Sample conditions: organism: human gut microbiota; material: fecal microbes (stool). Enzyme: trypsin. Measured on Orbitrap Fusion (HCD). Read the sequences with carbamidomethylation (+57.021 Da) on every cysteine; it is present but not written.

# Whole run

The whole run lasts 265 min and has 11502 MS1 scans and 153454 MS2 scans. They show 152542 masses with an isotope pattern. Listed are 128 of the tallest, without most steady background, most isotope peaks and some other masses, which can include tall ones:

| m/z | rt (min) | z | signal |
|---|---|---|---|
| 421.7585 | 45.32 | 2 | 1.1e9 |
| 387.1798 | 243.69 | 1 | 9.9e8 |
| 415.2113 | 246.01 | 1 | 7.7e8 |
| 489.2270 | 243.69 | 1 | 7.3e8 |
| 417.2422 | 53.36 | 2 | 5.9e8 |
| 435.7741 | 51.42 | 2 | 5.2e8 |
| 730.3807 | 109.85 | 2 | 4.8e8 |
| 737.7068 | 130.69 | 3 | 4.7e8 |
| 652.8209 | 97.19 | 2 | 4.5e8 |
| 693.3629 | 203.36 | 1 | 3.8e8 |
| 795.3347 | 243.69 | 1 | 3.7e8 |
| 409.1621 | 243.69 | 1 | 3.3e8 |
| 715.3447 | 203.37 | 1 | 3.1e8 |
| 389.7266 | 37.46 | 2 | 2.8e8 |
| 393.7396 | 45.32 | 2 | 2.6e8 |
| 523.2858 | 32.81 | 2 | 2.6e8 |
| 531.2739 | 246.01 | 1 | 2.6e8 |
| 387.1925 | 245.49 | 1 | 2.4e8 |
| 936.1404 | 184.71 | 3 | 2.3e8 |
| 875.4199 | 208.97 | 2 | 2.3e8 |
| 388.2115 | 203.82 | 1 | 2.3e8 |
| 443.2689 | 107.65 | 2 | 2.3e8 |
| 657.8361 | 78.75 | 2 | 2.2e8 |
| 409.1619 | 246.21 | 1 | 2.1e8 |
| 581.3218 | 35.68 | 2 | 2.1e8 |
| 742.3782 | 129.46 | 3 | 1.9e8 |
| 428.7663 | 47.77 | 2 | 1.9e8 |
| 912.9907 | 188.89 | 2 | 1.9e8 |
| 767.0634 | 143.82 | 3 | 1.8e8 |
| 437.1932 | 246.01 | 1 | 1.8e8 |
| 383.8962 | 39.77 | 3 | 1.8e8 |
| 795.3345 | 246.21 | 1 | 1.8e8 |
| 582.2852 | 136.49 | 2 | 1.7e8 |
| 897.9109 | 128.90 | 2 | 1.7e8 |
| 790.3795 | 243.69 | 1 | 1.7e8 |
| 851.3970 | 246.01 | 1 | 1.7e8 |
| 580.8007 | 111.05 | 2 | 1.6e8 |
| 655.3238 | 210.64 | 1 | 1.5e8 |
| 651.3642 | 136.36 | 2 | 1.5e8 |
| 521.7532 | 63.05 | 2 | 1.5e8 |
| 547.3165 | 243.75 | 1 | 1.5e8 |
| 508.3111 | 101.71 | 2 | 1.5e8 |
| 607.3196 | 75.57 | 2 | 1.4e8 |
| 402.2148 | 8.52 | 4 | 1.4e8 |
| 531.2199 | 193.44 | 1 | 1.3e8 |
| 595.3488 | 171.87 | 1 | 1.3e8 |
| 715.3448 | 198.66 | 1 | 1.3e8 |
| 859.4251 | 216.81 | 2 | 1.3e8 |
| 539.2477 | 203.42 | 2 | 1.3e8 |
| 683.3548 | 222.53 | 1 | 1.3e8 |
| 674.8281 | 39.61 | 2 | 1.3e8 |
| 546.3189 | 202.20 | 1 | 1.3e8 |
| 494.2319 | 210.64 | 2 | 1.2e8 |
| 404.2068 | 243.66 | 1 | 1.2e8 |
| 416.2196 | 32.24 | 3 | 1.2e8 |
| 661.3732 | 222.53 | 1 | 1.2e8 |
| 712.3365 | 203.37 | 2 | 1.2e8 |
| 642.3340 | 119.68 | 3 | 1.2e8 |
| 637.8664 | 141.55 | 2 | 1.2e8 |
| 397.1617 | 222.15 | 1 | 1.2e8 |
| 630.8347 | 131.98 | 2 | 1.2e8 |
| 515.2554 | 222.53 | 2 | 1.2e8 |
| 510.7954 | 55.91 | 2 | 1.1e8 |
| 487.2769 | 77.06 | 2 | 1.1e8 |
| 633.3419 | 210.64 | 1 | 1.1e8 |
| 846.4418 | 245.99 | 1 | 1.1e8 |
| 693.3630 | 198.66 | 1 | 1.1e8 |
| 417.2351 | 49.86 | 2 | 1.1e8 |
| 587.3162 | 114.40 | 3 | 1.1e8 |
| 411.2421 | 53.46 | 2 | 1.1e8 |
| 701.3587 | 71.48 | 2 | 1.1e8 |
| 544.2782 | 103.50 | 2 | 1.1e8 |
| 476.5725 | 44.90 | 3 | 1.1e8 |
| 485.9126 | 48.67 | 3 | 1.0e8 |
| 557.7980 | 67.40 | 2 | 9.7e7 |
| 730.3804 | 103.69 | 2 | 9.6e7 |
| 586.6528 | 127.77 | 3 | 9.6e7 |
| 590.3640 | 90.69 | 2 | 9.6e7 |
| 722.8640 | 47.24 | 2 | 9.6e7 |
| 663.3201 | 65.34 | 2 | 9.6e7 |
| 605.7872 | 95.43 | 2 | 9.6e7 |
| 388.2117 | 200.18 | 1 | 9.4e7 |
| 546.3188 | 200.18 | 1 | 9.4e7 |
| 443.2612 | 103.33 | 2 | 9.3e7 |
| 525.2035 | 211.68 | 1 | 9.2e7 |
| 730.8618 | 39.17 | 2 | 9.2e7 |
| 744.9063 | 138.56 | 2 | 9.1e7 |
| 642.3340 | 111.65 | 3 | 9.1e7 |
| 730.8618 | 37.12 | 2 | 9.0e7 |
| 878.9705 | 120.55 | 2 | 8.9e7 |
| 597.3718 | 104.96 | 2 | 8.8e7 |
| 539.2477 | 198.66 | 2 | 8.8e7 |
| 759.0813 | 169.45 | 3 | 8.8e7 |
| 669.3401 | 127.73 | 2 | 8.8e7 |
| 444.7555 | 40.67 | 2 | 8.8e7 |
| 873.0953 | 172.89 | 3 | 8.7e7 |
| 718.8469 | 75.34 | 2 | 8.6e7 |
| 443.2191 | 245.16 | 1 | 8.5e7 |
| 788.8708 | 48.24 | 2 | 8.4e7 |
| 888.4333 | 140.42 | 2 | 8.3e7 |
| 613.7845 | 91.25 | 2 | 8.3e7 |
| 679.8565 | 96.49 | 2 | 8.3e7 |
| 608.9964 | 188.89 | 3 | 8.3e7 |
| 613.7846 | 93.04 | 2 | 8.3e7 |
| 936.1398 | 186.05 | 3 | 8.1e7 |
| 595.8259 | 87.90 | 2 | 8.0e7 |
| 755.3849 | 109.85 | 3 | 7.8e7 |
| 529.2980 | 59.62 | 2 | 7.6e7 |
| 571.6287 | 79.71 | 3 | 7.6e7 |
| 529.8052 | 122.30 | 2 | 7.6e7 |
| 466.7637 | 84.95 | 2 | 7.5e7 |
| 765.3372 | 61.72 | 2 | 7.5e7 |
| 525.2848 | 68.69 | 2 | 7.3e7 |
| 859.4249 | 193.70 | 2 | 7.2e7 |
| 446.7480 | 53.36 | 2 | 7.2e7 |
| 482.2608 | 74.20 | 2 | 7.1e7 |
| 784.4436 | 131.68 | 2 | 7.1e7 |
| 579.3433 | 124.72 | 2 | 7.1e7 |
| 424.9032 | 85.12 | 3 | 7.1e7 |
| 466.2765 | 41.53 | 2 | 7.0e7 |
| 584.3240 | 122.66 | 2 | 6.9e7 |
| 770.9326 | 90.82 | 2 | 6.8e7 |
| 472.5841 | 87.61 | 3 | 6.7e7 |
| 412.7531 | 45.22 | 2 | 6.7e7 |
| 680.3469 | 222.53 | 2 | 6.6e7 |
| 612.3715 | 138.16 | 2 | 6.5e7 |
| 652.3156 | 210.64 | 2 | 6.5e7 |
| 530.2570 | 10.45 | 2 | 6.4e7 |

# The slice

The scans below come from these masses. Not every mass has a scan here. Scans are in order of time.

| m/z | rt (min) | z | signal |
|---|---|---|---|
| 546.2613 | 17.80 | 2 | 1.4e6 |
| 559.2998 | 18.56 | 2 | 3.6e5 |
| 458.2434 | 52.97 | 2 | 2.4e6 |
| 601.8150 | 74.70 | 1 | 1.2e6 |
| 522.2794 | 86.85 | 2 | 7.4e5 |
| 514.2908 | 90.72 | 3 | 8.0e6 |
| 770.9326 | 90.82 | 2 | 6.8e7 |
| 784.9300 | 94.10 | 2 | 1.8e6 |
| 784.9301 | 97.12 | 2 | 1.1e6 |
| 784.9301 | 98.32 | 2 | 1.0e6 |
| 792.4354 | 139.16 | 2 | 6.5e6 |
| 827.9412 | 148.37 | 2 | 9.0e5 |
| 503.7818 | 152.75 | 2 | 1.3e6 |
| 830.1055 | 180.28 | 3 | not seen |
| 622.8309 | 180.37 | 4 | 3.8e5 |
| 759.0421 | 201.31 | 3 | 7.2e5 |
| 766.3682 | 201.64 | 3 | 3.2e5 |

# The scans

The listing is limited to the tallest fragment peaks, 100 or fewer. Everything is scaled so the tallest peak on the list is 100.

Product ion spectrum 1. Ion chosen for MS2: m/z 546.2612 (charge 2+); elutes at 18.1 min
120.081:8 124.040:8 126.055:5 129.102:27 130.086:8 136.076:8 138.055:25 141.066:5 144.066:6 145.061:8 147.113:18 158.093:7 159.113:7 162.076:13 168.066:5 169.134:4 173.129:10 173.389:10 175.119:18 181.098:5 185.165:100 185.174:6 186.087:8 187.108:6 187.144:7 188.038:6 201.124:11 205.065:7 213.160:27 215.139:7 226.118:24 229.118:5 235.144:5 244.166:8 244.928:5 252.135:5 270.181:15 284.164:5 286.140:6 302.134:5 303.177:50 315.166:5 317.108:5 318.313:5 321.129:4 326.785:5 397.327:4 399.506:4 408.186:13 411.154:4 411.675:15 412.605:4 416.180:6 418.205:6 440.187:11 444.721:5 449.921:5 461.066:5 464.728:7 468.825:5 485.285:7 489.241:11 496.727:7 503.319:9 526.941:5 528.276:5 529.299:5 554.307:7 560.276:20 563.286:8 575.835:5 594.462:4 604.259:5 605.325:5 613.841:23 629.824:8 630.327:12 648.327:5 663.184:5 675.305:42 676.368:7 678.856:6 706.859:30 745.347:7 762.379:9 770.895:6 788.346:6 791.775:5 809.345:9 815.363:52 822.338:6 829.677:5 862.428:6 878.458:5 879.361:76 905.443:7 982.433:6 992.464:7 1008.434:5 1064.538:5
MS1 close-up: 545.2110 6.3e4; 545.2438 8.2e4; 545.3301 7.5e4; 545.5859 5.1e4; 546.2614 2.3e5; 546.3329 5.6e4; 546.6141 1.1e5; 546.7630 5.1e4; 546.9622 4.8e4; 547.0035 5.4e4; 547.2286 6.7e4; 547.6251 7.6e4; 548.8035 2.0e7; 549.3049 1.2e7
Assignments: y1 +R (175.119); y2 +Q (303.177); y3 +D (418.205); y4 +A (489.241); y5 +A (560.276); y6 +D (675.305); y7 +M[Oxidation] (822.338); y7^2+ (411.675); y8 +G (879.361); y8^2+ (440.187); y9^2+ +I (496.727); b2 +VI (213.160); b3 +G (270.181); y1-NH3 (158.093); y8-CH4SO (815.363); y8-CH4SO^2+ (408.186); y9-CH4SO^2+ (464.728); a2 (185.165)
Hits:
- VIGM[Oxidation]DAADQR: 99%

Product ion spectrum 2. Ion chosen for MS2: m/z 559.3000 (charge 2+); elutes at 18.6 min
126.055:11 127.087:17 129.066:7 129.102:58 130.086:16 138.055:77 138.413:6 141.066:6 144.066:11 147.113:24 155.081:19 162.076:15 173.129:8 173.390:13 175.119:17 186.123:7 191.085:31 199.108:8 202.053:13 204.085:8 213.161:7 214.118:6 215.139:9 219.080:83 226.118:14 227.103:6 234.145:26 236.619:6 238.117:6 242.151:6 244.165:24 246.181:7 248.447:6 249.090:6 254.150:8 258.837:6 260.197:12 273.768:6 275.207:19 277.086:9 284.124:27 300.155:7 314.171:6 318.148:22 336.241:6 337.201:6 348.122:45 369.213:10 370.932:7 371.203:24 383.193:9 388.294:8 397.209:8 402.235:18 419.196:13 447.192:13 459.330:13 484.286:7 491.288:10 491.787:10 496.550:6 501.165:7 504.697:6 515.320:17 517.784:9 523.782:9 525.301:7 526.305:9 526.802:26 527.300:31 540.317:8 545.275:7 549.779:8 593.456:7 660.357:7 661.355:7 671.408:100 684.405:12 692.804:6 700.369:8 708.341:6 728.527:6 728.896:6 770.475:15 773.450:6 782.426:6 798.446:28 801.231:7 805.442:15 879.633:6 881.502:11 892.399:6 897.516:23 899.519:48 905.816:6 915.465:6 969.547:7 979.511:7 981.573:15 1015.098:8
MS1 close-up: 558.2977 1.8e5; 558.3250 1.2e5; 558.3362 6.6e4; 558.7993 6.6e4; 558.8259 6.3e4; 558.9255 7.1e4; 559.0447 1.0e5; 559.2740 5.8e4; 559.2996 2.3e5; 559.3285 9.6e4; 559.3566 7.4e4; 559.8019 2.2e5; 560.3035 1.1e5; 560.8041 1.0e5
Assignments: y1 +K (147.113); y2 +K (275.207); y3 +I (388.294); y4 +A (459.330); y6 +PD (671.408); y7 +V (770.475); y8 +E (899.519); y9^2+ +M[Oxidation] (523.782); b2 +AM[Oxidation] (219.080); b3 +E (348.122); b4 +V (447.192); y1-H2O (129.102); y1-NH3 (130.086); y8-H2O (881.502); b2-CH4SO (155.081); b3-CH4SO (284.124); b4-CH4SO (383.193); a2 (191.085); a4 (419.196); p-CH4SO^2+ (527.300); DAI internal (300.155); PDAI internal (397.209); PDAIK internal (525.301)
Hits:
- AM[Oxidation]EVPDAIKK: 99%

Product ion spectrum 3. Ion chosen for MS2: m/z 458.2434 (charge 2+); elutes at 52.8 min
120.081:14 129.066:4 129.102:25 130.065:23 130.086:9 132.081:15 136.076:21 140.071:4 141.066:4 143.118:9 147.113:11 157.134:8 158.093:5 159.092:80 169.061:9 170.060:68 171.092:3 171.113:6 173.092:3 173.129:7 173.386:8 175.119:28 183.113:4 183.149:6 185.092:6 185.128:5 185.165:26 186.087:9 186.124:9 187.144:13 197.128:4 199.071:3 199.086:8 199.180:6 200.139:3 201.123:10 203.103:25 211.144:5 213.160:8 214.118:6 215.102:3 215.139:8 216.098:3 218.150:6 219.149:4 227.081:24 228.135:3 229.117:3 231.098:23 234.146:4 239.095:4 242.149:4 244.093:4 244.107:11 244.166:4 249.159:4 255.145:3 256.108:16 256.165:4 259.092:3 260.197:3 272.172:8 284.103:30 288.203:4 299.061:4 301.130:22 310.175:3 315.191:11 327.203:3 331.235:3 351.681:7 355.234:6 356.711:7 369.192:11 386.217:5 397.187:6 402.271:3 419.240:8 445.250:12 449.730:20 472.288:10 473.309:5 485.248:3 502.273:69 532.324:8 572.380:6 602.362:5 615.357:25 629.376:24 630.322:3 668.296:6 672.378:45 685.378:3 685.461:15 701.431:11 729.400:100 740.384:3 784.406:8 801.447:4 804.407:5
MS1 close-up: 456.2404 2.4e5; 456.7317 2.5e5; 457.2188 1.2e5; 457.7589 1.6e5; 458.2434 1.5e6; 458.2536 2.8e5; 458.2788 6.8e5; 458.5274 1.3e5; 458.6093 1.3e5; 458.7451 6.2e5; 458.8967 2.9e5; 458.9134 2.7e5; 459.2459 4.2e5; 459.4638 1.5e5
Assignments: y1 +R (175.119); y4 +GNV (445.250); y5 +G (502.273); y6 +L (615.357); y7 +G (672.378); y8 +G (729.400); b2 +WG (244.107); b3 +G (301.130); y1-NH3 (158.093); y5-NH3 (485.248); p-NH3^2+ (449.730); GGL internal (228.135); W immonium (159.092)
Hits:
- WGGLGGNVR: 99%

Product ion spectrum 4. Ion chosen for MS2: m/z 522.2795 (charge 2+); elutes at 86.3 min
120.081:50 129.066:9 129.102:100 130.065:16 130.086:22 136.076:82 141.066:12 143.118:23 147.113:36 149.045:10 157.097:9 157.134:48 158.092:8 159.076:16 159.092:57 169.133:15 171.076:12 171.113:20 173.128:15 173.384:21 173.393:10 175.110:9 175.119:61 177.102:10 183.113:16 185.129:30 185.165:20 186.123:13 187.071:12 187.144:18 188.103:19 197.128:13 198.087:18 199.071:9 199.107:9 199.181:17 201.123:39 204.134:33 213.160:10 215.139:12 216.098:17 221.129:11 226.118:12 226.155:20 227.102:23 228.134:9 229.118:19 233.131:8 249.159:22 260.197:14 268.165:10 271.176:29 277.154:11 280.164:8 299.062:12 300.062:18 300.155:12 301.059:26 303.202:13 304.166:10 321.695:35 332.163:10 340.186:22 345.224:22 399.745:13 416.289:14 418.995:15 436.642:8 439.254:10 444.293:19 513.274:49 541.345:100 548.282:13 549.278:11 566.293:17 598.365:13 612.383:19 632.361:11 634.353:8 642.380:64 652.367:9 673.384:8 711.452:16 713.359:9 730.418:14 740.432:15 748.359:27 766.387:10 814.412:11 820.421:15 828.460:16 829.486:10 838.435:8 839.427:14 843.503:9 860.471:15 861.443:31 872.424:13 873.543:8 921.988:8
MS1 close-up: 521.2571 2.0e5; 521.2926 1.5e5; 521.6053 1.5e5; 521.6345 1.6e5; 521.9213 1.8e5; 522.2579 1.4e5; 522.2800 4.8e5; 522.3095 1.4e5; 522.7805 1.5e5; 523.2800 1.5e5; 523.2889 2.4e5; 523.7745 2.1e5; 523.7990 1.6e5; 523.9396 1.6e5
Assignments: y1 +K (147.113); y2 +G (204.134); y3 +V (303.202); y4 +L (416.289); y6 +PE (642.380); y6^2+ (321.695); y7 +W (828.460); b2 +QS (216.098); y1-H2O (129.102); y1-NH3 (130.086); y2-H2O (186.123); b2-H2O (198.087); b2-NH3 (199.071); a2 (188.103); p-H2O^2+ (513.274); PEL internal (340.186); PELV internal (439.254); W immonium (159.092)
Hits:
- QSWPELVGK: 99%
Probable second peptide in the scan: GEPKPELSLAPVAVR, charge 3, m/z 521.63; its peaks: y1 (175.119); b2 (187.071); y3 (345.224); y4 (444.293); y5 (541.345); y6 (612.383); b8 (838.435)

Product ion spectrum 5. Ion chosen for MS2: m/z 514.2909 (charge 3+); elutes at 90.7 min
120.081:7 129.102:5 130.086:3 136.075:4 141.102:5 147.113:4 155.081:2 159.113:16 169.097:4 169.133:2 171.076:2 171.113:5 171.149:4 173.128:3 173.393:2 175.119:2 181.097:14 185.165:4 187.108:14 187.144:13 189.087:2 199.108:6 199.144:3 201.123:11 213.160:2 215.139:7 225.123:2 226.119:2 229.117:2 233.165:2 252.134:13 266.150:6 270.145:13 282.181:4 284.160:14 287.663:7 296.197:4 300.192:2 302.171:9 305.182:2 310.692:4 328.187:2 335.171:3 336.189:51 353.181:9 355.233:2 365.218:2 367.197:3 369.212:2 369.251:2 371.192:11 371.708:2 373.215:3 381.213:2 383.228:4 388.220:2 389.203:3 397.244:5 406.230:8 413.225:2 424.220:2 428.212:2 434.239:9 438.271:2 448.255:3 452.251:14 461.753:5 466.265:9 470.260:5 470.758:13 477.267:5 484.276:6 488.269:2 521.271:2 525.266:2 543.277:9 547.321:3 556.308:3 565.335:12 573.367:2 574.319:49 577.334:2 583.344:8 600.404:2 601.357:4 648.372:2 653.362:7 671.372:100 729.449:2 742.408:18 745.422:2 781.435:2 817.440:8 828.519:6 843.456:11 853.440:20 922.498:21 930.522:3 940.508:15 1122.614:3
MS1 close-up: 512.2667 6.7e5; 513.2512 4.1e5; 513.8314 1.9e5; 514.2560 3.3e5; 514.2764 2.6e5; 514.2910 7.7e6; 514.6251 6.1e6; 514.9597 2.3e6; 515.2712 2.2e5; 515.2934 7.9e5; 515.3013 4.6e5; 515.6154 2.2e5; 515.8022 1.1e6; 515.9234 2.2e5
Assignments: y1 +K (147.113); y3 +GT (305.182); y4 +T (406.230); y5 +A (477.267); y6 +P (574.319); y6^2+ (287.663); y7 +P (671.372); y7^2+ (336.189); y8 +A (742.408); y8^2+ (371.708); y9 +T (843.456); y10 +P (940.508); y10^2+ (470.758); b2 +VS (187.108); b5 +TIS (488.269); b6 +L (601.357); y1-H2O (129.102); y1-NH3 (130.086); y4-H2O (388.220); y4-NH3 (389.203); y6-H2O (556.308); y7-H2O (653.362); y9-H2O^2+ (413.225); y10-H2O (922.498); y10-H2O^2+ (461.753); y12-H2O (1122.614); b2-H2O (169.097); b3-H2O (270.145); b4-H2O (383.228); b5-H2O (470.260); b6-H2O (583.344); a2 (159.113); ST-H2O internal (171.076); PT-CO internal (171.113); IS-CO internal (173.128); PT-H2O internal (181.097); TI-CO internal (187.144); ST internal (189.087); PT internal (199.108); IS internal (201.123); TI internal (215.139); APP internal (266.150); STI-H2O internal (284.160); STI internal (302.171); PTAP internal (367.197); PPATG internal (424.220); PATGT internal (428.212); PPATGT internal (525.266)
Hits:
- VSTISLPTAPPATGTK: 99%

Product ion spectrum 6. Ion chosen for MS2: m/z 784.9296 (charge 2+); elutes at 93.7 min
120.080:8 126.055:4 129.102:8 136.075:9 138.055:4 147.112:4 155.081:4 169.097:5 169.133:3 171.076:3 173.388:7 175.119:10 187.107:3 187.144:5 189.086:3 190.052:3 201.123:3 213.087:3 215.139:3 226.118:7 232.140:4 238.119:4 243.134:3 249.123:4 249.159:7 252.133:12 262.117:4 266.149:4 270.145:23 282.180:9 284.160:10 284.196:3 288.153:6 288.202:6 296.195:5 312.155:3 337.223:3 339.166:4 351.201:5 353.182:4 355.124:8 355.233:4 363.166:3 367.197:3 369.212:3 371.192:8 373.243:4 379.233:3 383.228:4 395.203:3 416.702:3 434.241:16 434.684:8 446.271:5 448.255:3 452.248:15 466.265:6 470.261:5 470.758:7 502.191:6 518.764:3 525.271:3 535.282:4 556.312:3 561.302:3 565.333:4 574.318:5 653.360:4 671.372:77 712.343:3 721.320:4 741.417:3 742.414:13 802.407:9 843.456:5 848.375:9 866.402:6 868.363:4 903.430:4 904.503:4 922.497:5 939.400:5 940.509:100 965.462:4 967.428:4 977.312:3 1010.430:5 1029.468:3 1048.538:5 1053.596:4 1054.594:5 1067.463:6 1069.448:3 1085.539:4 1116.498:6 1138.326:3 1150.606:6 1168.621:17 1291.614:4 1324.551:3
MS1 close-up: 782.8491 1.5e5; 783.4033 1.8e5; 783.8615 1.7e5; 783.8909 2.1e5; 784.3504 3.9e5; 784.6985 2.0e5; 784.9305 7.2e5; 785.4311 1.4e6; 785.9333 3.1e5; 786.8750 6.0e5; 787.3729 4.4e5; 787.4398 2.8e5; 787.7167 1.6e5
Against scan 5, this peptide measures about 27.99 Da heavier. Shared peaks include that scan's b2, y1, y6, y7, y8, y9, y10 and y10^2+.
Assignments: y1 +K (147.112); y6 (574.318); y7 +P (671.372); y8 +A (742.414); y9 +T (843.456); y10 +P (940.509); y10^2+ (470.758); y11 +L (1053.596); y12 +S[Formyl] (1168.621); b2 +VS (187.107); b3 +T (288.153); y1-H2O (129.102); y6-H2O (556.312); y7-H2O (653.360); y10-H2O (922.497); y12-H2O (1150.606); b2-H2O (169.097); b3-H2O (270.145); b4-H2O (383.228); ST-H2O internal (171.076); TI-CO internal (187.144); ST internal (189.086); TI internal (215.139); APP internal (266.149); PTAP internal (367.197); y11 isotope (1054.594)
Hits:
- VSTIS[Formyl]LPTAPPATGTK: 90%

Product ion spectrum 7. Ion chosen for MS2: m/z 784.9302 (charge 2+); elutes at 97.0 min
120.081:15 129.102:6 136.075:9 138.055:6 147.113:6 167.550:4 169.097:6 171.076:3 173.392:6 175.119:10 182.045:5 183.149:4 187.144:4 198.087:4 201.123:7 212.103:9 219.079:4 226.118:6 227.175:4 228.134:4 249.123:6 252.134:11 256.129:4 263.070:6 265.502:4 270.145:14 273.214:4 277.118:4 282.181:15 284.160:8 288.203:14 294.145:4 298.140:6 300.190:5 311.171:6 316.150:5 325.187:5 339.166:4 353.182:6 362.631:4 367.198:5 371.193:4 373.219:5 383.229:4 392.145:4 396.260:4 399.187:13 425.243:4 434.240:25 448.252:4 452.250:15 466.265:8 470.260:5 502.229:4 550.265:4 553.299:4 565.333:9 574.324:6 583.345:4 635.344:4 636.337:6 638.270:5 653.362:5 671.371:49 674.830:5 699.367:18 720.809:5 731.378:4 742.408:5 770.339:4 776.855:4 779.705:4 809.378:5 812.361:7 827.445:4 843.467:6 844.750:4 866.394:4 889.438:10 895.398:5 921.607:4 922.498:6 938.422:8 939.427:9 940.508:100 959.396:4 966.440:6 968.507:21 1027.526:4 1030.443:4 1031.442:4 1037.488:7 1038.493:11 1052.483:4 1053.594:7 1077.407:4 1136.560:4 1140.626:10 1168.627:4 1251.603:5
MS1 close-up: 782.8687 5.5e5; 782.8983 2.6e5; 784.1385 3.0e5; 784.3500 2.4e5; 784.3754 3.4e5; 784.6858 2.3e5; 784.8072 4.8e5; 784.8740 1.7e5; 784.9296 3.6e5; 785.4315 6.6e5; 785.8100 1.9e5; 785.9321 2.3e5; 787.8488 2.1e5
Assignments: y1 +K (147.113); y6 (574.324); y7 +P (671.371); y8 +A (742.408); y10 +PT (940.508); y11 +L (1053.594); y12 +S[Formyl] (1168.627); b8 (827.445); y1-H2O (129.102); y7-H2O (653.362); y10-H2O (922.498); b2-H2O (169.097); b3-H2O (270.145); b4-H2O (383.229); PTAP internal (367.198)
Hits:
- VSTIS[Formyl]LPTAPPATGTK: 50%
- VST[Formyl]ISLPTAPPATGTK: 25%
- [Formyl]-VSTISLPTAPPATGTK: 10%
- VS[Formyl]TISLPTAPPATGTK: 5%
The doubt is over which residue is modified.

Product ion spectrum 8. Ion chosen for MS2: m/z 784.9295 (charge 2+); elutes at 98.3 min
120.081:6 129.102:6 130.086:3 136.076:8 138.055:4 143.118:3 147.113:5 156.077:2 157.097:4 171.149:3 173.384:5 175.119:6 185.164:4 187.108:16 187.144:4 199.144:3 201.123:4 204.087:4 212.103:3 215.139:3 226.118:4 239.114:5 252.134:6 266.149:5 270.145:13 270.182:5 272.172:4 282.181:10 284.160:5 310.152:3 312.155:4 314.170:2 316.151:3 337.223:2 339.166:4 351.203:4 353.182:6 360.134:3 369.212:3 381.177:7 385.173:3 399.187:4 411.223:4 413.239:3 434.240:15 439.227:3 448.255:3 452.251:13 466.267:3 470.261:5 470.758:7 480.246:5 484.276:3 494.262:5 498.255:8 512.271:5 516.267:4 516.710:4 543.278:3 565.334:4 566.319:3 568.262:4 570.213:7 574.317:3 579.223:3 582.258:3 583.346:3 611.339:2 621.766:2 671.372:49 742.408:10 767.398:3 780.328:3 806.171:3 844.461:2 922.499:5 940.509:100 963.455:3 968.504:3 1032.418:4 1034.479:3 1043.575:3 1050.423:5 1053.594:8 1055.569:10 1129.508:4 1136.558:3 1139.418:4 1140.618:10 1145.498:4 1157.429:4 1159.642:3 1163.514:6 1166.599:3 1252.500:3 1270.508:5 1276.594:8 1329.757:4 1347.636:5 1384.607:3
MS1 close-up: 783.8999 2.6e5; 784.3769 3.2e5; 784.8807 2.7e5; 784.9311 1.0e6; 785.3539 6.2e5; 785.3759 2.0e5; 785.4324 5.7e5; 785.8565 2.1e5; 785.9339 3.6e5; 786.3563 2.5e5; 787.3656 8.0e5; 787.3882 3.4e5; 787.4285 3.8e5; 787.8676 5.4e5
The same precursor as scan 6, but 5 min later. A modification may sit on another residue here, which would move the fragments between the two sites. The peaks in common include that scan's b2, y1, y6, y7, y8, y10, y10^2+ and y11.
Assignments: y1 +K (147.113); y6 (574.317); y7 +P (671.372); y8 +A (742.408); y10 +PT (940.509); y10^2+ (470.758); y11 +L (1053.594); y12 +S (1140.618); b2 +VS (187.108); b3 +T[Formyl] (316.151); b5 +IS (516.267); y1-H2O (129.102); y1-NH3 (130.086); y10-H2O (922.499); b4-H2O (411.223); b5-H2O (498.255); b6-H2O (611.339); PTA-H2O internal (252.134); APP internal (266.149); PTA internal (270.145)
Hits:
- VST[Formyl]ISLPTAPPATGTK: 70%
- something else: 30%

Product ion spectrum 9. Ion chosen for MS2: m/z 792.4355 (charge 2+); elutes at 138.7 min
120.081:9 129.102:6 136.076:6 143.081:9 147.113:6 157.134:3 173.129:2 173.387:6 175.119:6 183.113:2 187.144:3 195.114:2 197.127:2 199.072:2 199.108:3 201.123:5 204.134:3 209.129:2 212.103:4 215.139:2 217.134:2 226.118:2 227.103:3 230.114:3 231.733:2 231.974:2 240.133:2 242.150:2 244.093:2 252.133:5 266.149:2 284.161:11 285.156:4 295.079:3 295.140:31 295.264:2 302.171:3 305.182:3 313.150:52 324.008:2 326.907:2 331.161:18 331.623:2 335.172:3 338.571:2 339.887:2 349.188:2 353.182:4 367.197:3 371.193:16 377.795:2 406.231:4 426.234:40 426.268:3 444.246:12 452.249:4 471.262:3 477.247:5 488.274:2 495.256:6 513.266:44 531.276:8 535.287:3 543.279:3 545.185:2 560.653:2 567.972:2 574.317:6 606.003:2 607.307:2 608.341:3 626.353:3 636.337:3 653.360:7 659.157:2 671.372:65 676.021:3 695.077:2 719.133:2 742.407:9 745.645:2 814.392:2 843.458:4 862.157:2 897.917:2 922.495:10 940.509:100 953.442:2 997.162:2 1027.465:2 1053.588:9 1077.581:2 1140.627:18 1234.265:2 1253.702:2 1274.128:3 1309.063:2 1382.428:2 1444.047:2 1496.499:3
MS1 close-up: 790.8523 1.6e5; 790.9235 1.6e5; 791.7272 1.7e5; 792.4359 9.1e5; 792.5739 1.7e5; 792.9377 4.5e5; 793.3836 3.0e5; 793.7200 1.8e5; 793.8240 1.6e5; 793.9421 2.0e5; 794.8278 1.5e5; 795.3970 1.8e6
Compared with scan 5, the neutral mass is about 43.01 Da heavier. Recurring here: that scan's y1, y3, y4, y6, y7, y8, y9 and y10. Moved by the same mass: scan 5's b2 to 230.114, b5 to 531.276.
Assignments: y1 +K (147.113); y3 +GT (305.182); y4 +T (406.231); y6 +PA (574.317); y7 +P (671.372); y8 +A (742.407); y9 +T (843.458); y10 +P (940.509); y11 +L (1053.588); y12 +S (1140.627); y13 +I (1253.702); b1 +[Carbamyl]-V (143.081); b2 +S (230.114); b3 +T (331.161); b4 +I (444.246); b5 +S (531.276); y1-H2O (129.102); y7-H2O (653.360); y10-H2O (922.495); b2-H2O (212.103); b3-H2O (313.150); b4-H2O (426.234); b5-H2O (513.266); b6-H2O (626.353); IS-CO internal (173.129); IS-H2O internal (183.113); TI-CO internal (187.144); PP internal (195.114); TI-H2O internal (197.127); PT internal (199.108); IS internal (201.123); TI internal (215.139); APP internal (266.149); STI-H2O internal (284.161); STI internal (302.171); PTAP internal (367.197); PTAPPA internal (535.287)
Hits:
- [Carbamyl]-VSTISLPTAPPATGTK: 90%

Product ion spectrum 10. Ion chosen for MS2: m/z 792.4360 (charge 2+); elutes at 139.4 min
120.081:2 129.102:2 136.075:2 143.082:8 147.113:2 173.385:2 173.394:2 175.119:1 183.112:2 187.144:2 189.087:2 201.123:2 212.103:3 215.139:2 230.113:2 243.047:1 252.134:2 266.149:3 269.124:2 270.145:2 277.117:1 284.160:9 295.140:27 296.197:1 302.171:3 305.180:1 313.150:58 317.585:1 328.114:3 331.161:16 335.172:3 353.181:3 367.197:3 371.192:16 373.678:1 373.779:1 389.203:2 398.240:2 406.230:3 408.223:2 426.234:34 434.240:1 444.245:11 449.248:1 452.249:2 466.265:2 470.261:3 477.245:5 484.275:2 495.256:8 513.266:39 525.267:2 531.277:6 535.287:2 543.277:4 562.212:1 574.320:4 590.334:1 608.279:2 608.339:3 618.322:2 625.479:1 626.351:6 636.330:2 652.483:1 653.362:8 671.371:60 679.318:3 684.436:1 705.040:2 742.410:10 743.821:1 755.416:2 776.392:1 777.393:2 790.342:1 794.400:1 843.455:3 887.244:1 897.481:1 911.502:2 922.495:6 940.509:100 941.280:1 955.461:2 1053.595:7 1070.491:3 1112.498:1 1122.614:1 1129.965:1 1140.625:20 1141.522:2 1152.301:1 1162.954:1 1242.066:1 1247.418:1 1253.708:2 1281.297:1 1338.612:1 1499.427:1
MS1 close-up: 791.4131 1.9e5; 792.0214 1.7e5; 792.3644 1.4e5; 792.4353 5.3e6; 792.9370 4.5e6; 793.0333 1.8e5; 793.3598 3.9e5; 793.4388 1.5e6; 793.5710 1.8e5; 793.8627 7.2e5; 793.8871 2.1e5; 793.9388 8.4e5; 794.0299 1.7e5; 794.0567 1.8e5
Same precursor as scan 9. Shared peaks include that scan's y6, y7, y8, y9, y10, y11, y12 and y13.
Assignments: y1 +K (147.113); y3 +GT (305.180); y4 +T (406.230); y6 +PA (574.320); y7 +P (671.371); y8 +A (742.410); y9 +T (843.455); y10 +P (940.509); y11 +L (1053.595); y12 +S (1140.625); y13 +I (1253.708); b1 +[Carbamyl]-V (143.082); b2 +S (230.113); b3 +T (331.161); b4 +I (444.245); b5 +S (531.277); y1-H2O (129.102); y4-NH3 (389.203); y7-H2O (653.362); y10-H2O (922.495); y12-H2O (1122.614); b2-H2O (212.103); b3-H2O (313.150); b4-H2O (426.234); b5-H2O (513.266); b6-H2O (626.351); IS-H2O internal (183.112); TI-CO internal (187.144); ST internal (189.087); IS internal (201.123); TI internal (215.139); PTA-H2O internal (252.134); APP internal (266.149); PTA internal (270.145); STI-H2O internal (284.160); STI internal (302.171); PTAP internal (367.197); PPATGT internal (525.267); PTAPPA internal (535.287)
Hits:
- [Carbamyl]-VSTISLPTAPPATGTK: 90%

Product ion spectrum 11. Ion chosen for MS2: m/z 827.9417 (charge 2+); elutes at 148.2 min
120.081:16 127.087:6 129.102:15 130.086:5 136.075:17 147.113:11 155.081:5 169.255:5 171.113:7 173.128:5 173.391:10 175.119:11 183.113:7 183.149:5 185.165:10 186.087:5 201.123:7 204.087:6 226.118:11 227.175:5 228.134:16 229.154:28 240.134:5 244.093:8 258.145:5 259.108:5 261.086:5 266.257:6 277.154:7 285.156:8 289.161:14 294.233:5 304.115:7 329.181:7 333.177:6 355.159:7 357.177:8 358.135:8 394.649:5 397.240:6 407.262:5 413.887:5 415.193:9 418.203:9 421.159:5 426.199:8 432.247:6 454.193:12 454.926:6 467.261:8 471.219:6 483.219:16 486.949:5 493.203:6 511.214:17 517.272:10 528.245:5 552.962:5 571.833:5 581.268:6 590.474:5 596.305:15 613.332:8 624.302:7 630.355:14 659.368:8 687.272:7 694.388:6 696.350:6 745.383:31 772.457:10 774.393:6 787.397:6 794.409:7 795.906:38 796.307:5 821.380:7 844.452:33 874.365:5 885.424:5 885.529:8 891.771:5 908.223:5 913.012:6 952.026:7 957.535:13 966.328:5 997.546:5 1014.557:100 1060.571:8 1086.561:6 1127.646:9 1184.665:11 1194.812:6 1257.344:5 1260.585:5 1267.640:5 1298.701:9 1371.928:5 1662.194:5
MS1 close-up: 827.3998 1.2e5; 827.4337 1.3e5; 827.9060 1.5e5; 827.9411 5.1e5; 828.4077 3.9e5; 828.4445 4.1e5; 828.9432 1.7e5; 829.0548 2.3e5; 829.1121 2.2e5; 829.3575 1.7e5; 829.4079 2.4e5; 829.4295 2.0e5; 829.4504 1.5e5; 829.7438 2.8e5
Assignments: y1 +R (175.119); y2 +N (289.161); y3 +E (418.203); y4 +V (517.272); y5 +I (630.355); y6 +D (745.383); y7 +V (844.452); y8 +I (957.535); y9 +G (1014.557); y10 +I (1127.646); y11 +G (1184.665); y12 +N (1298.701); b2 +LG (171.113); b3 +G (228.134); b4 +E (357.177); b5 +N (471.219); b6 +G (528.245); y5-NH3 (613.332); b5-NH3 (454.193); b6-NH3 (511.214); b7-NH3 (624.302); b9-NH3 (794.409); a4 (329.181); GGE internal (244.093); NGI internal (285.156); GGEN internal (358.135)
Hits:
- LGGENGIGIVDIVENR: 99%

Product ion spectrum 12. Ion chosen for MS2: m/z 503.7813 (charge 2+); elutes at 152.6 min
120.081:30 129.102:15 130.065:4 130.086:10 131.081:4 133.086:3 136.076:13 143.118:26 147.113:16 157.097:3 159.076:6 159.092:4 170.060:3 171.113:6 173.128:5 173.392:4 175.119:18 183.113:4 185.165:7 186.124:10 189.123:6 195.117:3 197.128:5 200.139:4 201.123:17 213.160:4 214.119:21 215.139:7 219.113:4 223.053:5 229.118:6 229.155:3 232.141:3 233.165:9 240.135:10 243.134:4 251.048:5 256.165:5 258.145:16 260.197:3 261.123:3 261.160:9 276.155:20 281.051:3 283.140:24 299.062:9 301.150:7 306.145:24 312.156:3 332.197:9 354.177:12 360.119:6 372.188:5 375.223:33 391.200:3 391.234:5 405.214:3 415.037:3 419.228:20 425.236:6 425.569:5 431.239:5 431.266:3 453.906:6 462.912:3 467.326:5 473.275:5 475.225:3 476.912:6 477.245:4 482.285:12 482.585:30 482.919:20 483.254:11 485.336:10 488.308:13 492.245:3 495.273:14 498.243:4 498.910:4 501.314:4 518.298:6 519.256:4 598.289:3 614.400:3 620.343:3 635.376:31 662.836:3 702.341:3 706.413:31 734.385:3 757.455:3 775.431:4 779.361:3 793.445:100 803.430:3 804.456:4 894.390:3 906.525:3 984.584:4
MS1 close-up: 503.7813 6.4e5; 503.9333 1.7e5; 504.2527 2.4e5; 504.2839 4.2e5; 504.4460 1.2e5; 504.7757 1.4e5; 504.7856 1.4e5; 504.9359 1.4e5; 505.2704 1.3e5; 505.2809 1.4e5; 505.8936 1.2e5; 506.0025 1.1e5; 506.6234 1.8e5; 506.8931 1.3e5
Assignments: y1 +K (147.113); y2 +E (276.155); y3 +V (375.223); y4 +I (488.308); y5 +F (635.376); y6 +A (706.413); y7 +S (793.445); y8 +I (906.525); b2 +[Carbamyl]-GI (214.119); b3 +S (301.150); b4 +A (372.188); b5 +F (519.256); y1-H2O (129.102); y1-NH3 (130.086); y2-H2O (258.145); y7-H2O (775.431); b3-H2O (283.140); b4-H2O (354.177); a2 (186.124); p-NH3^2+ (495.273); SA-CO internal (131.081); SA internal (159.076); IS-CO internal (173.128); IS-H2O internal (183.113); IV-CO internal (185.165); IS internal (201.123); IV internal (213.160); AF internal (219.113); VE internal (229.118); FI-CO internal (233.165); FI internal (261.160); SAF internal (306.145); AFI internal (332.197); ISAF internal (419.228); AFIV internal (431.266); F immonium (120.081)
Hits:
- [Carbamyl]-GISAFIVEK: 85%
- something else: 15%

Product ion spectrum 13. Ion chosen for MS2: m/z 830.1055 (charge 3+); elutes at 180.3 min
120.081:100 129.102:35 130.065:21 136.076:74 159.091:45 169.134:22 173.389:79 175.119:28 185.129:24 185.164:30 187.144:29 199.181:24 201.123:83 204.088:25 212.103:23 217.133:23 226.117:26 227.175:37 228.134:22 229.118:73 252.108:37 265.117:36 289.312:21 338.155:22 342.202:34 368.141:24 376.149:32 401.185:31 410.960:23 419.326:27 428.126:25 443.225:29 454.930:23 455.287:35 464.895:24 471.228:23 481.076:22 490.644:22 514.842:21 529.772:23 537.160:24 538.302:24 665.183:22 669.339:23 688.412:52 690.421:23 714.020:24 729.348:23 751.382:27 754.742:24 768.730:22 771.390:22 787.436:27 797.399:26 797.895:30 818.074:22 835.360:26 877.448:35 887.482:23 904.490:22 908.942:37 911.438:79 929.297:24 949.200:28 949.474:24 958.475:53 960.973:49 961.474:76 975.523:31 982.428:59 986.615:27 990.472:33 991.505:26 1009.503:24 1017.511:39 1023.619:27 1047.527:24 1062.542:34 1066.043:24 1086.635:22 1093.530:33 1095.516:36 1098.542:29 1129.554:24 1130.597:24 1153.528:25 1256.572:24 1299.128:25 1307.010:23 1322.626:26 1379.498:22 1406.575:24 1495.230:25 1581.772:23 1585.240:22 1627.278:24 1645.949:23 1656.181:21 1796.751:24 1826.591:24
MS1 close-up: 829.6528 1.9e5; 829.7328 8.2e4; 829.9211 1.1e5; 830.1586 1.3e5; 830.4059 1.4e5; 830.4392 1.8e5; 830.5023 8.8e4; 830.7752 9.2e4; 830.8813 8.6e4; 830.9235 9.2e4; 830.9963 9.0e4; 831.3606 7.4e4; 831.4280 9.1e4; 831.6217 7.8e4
Assignments: y6 (835.360); y7 +F (982.428); y8 +L (1095.516); y11^2+ +PQH (729.348); y14^2+ +HNL (911.438); y15^2+ +V (960.973); y16^2+ +L (1017.511); y18^2+ +LL (1130.597); b2 +EV (229.118); b3 +L (342.202); b4 +L (455.287); y1-H2O (129.102); a2 (201.123); F immonium (120.081); Y immonium (136.076); W immonium (159.091); y15^2+ isotope (961.474)
Hits:
- EVLLLVHNLPQHLFGYSW[Dioxidation]YK: 30%
- something else: 70%

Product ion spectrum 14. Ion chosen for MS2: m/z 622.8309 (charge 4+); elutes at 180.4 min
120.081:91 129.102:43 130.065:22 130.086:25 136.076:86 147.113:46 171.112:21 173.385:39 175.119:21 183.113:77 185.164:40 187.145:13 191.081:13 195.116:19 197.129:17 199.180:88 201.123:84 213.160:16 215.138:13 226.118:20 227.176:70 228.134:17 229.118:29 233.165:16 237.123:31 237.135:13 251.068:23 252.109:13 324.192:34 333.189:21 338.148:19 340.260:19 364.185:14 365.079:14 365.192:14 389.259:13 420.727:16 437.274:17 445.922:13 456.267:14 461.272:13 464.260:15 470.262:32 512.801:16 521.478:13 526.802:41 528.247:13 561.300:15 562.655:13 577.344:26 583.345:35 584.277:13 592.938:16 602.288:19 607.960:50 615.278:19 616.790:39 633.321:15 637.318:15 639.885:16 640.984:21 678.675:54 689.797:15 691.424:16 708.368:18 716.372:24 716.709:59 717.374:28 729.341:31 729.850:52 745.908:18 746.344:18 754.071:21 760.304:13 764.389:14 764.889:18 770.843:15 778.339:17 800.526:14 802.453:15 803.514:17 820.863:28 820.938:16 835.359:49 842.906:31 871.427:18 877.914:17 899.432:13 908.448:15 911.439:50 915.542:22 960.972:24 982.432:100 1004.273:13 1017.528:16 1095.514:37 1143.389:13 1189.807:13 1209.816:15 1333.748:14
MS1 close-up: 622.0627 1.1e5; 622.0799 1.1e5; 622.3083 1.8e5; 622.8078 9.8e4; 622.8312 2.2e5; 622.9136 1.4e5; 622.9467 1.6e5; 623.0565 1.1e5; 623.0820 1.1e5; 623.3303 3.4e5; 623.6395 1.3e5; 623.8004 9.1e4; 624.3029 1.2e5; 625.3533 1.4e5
Assignments: y1 +K (147.113); y3 +W[Dioxidation]Y (528.247); y4 +S (615.278); y5 +Y (778.339); y6 +G (835.359); y7 +F (982.432); y8 +L (1095.514); y9^2+ +H (616.790); y11^2+ +PQ (729.341); y13^2+ +NL (842.906); y14^2+ +H (911.439); y14^3+ (607.960); y15^2+ +V (960.972); y15^3+ (640.984); y16^2+ +L (1017.528); y16^3+ (678.675); y17^3+ +L (716.372); y18^3+ +L (754.071); b2 +EV (229.118); y1-H2O (129.102); y1-NH3 (130.086); b3-H2O (324.192); b4-H2O (437.274); a2 (201.123); LLL internal (340.260); HNL internal (365.192); LVHN internal (464.260); F immonium (120.081); Y immonium (136.076); y17^3+ isotope (716.709)
Hits:
- EVLLLVHNLPQHLFGYSW[Dioxidation]YK: 85%
- something else: 15%

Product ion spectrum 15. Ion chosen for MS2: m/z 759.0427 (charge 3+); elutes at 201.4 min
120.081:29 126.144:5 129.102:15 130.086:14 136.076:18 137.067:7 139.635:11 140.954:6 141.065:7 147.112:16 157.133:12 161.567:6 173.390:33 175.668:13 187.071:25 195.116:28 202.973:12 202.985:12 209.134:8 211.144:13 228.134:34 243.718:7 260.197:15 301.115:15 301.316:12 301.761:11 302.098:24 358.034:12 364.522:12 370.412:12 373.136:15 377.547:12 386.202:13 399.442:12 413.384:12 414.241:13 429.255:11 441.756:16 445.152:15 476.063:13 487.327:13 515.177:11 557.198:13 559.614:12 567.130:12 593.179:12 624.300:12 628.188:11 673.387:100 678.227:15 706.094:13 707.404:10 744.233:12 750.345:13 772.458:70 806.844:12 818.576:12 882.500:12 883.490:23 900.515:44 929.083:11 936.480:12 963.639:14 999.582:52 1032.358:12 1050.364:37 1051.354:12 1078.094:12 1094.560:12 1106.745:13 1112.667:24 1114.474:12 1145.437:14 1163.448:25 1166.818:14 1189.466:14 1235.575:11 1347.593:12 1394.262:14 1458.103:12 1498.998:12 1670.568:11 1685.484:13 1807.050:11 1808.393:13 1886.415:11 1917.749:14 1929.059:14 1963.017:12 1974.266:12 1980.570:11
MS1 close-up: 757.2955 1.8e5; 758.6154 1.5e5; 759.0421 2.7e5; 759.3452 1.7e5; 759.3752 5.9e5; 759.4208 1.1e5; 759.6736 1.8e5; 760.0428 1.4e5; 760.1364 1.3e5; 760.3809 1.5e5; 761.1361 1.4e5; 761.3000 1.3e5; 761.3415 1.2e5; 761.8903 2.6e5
Assignments: y1 +K (147.112); y2 +L (260.197); y4 +NL (487.327); y6 +GE (673.387); y7 +V (772.458); y8 +Q (900.515); y9 +V (999.582); y10 +L (1112.667); b2 +AD (187.071); b3 +D (302.098); b4 +A (373.136); b10 (1050.364); b11 +L (1163.448); y1-H2O (129.102); y1-NH3 (130.086); y8-H2O (882.500); y8-NH3 (883.490); y8-H2O^2+ (441.756); b10-H2O (1032.358); b11-H2O (1145.437); GEN internal (301.115)
Hits:
- ADDASEANM[Oxidation]ELLVQVGENLLK: 99%

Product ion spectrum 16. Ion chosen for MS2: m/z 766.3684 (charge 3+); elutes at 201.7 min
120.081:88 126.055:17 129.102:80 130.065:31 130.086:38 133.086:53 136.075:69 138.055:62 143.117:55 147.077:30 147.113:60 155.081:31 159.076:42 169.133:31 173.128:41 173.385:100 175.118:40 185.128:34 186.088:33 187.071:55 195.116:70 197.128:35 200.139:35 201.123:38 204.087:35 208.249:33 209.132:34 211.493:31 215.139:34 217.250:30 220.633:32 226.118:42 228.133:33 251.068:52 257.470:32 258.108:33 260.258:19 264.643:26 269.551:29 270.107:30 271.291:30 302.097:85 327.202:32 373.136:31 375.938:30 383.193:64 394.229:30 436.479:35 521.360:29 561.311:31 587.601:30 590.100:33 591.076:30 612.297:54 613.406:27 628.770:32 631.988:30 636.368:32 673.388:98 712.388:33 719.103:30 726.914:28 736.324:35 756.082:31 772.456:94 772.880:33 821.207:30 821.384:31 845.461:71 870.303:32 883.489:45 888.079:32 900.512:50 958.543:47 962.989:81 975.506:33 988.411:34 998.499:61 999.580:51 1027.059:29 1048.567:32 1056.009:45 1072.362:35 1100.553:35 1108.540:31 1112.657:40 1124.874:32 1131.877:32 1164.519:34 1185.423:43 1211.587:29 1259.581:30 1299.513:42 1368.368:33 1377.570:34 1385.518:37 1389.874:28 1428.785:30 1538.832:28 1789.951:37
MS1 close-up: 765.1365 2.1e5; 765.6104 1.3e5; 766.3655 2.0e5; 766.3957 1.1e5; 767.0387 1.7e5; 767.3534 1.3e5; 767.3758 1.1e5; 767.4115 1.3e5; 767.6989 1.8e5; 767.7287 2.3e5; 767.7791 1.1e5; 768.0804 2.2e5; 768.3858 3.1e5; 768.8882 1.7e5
Relative to scan 15, this peptide measures about 21.98 Da heavier. Recurring here: that scan's b3, b4, y1, y6, y7, y8, y9 and y10. Shifted by that mass: that scan's b10 to 1072.362, b11 to 1185.423.
Assignments: y1 +K (147.113); y6 (673.388); y7 +V (772.456); y8 +Q (900.512); y9 +V (999.580); y10 +L (1112.657); y17^2+ (962.989); y18^2+ +A (998.499); y19^2+ +D (1056.009); b2 +AD (187.071); b3 +D (302.097); b4 +A (373.136); b10 (1072.362); b11 +L (1185.423); y1-H2O (129.102); y1-NH3 (130.086); y8-NH3 (883.489); a2 (159.076); VQV internal (327.202)
Hits:
- ADDASEANM[Oxidation]ELLVQVGENLLK plus a sodium ion in place of a proton (+21.982 Da), site not determined: 90%

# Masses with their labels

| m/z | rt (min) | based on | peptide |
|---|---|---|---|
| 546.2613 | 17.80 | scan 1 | VIGM[Oxidation]DAADQR |
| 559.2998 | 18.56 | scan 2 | AM[Oxidation]EVPDAIKK |
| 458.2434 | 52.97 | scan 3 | WGGLGGNVR |
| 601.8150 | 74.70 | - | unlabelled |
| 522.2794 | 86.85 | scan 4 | QSWPELVGK |
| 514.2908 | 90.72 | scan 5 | VSTISLPTAPPATGTK |
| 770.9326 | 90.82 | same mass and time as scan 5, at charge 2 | VSTISLPTAPPATGTK |
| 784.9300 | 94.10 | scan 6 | VSTIS[Formyl]LPTAPPATGTK |
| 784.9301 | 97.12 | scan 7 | VSTIS[Formyl]LPTAPPATGTK (site uncertain) |
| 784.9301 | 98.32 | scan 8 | VST[Formyl]ISLPTAPPATGTK (uncertain) |
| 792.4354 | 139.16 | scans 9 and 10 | [Carbamyl]-VSTISLPTAPPATGTK |
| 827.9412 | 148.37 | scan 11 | LGGENGIGIVDIVENR |
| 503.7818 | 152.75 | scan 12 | [Carbamyl]-GISAFIVEK |
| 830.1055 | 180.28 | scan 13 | EVLLLVHNLPQHLFGYSW[Dioxidation]YK (only a guess) |
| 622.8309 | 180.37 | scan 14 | EVLLLVHNLPQHLFGYSW[Dioxidation]YK |
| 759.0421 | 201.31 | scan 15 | ADDASEANM[Oxidation]ELLVQVGENLLK |
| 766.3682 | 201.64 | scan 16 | ADDASEANM[Oxidation]ELLVQVGENLLK + a sodium ion in place of a proton (+21.982 Da) (site open) |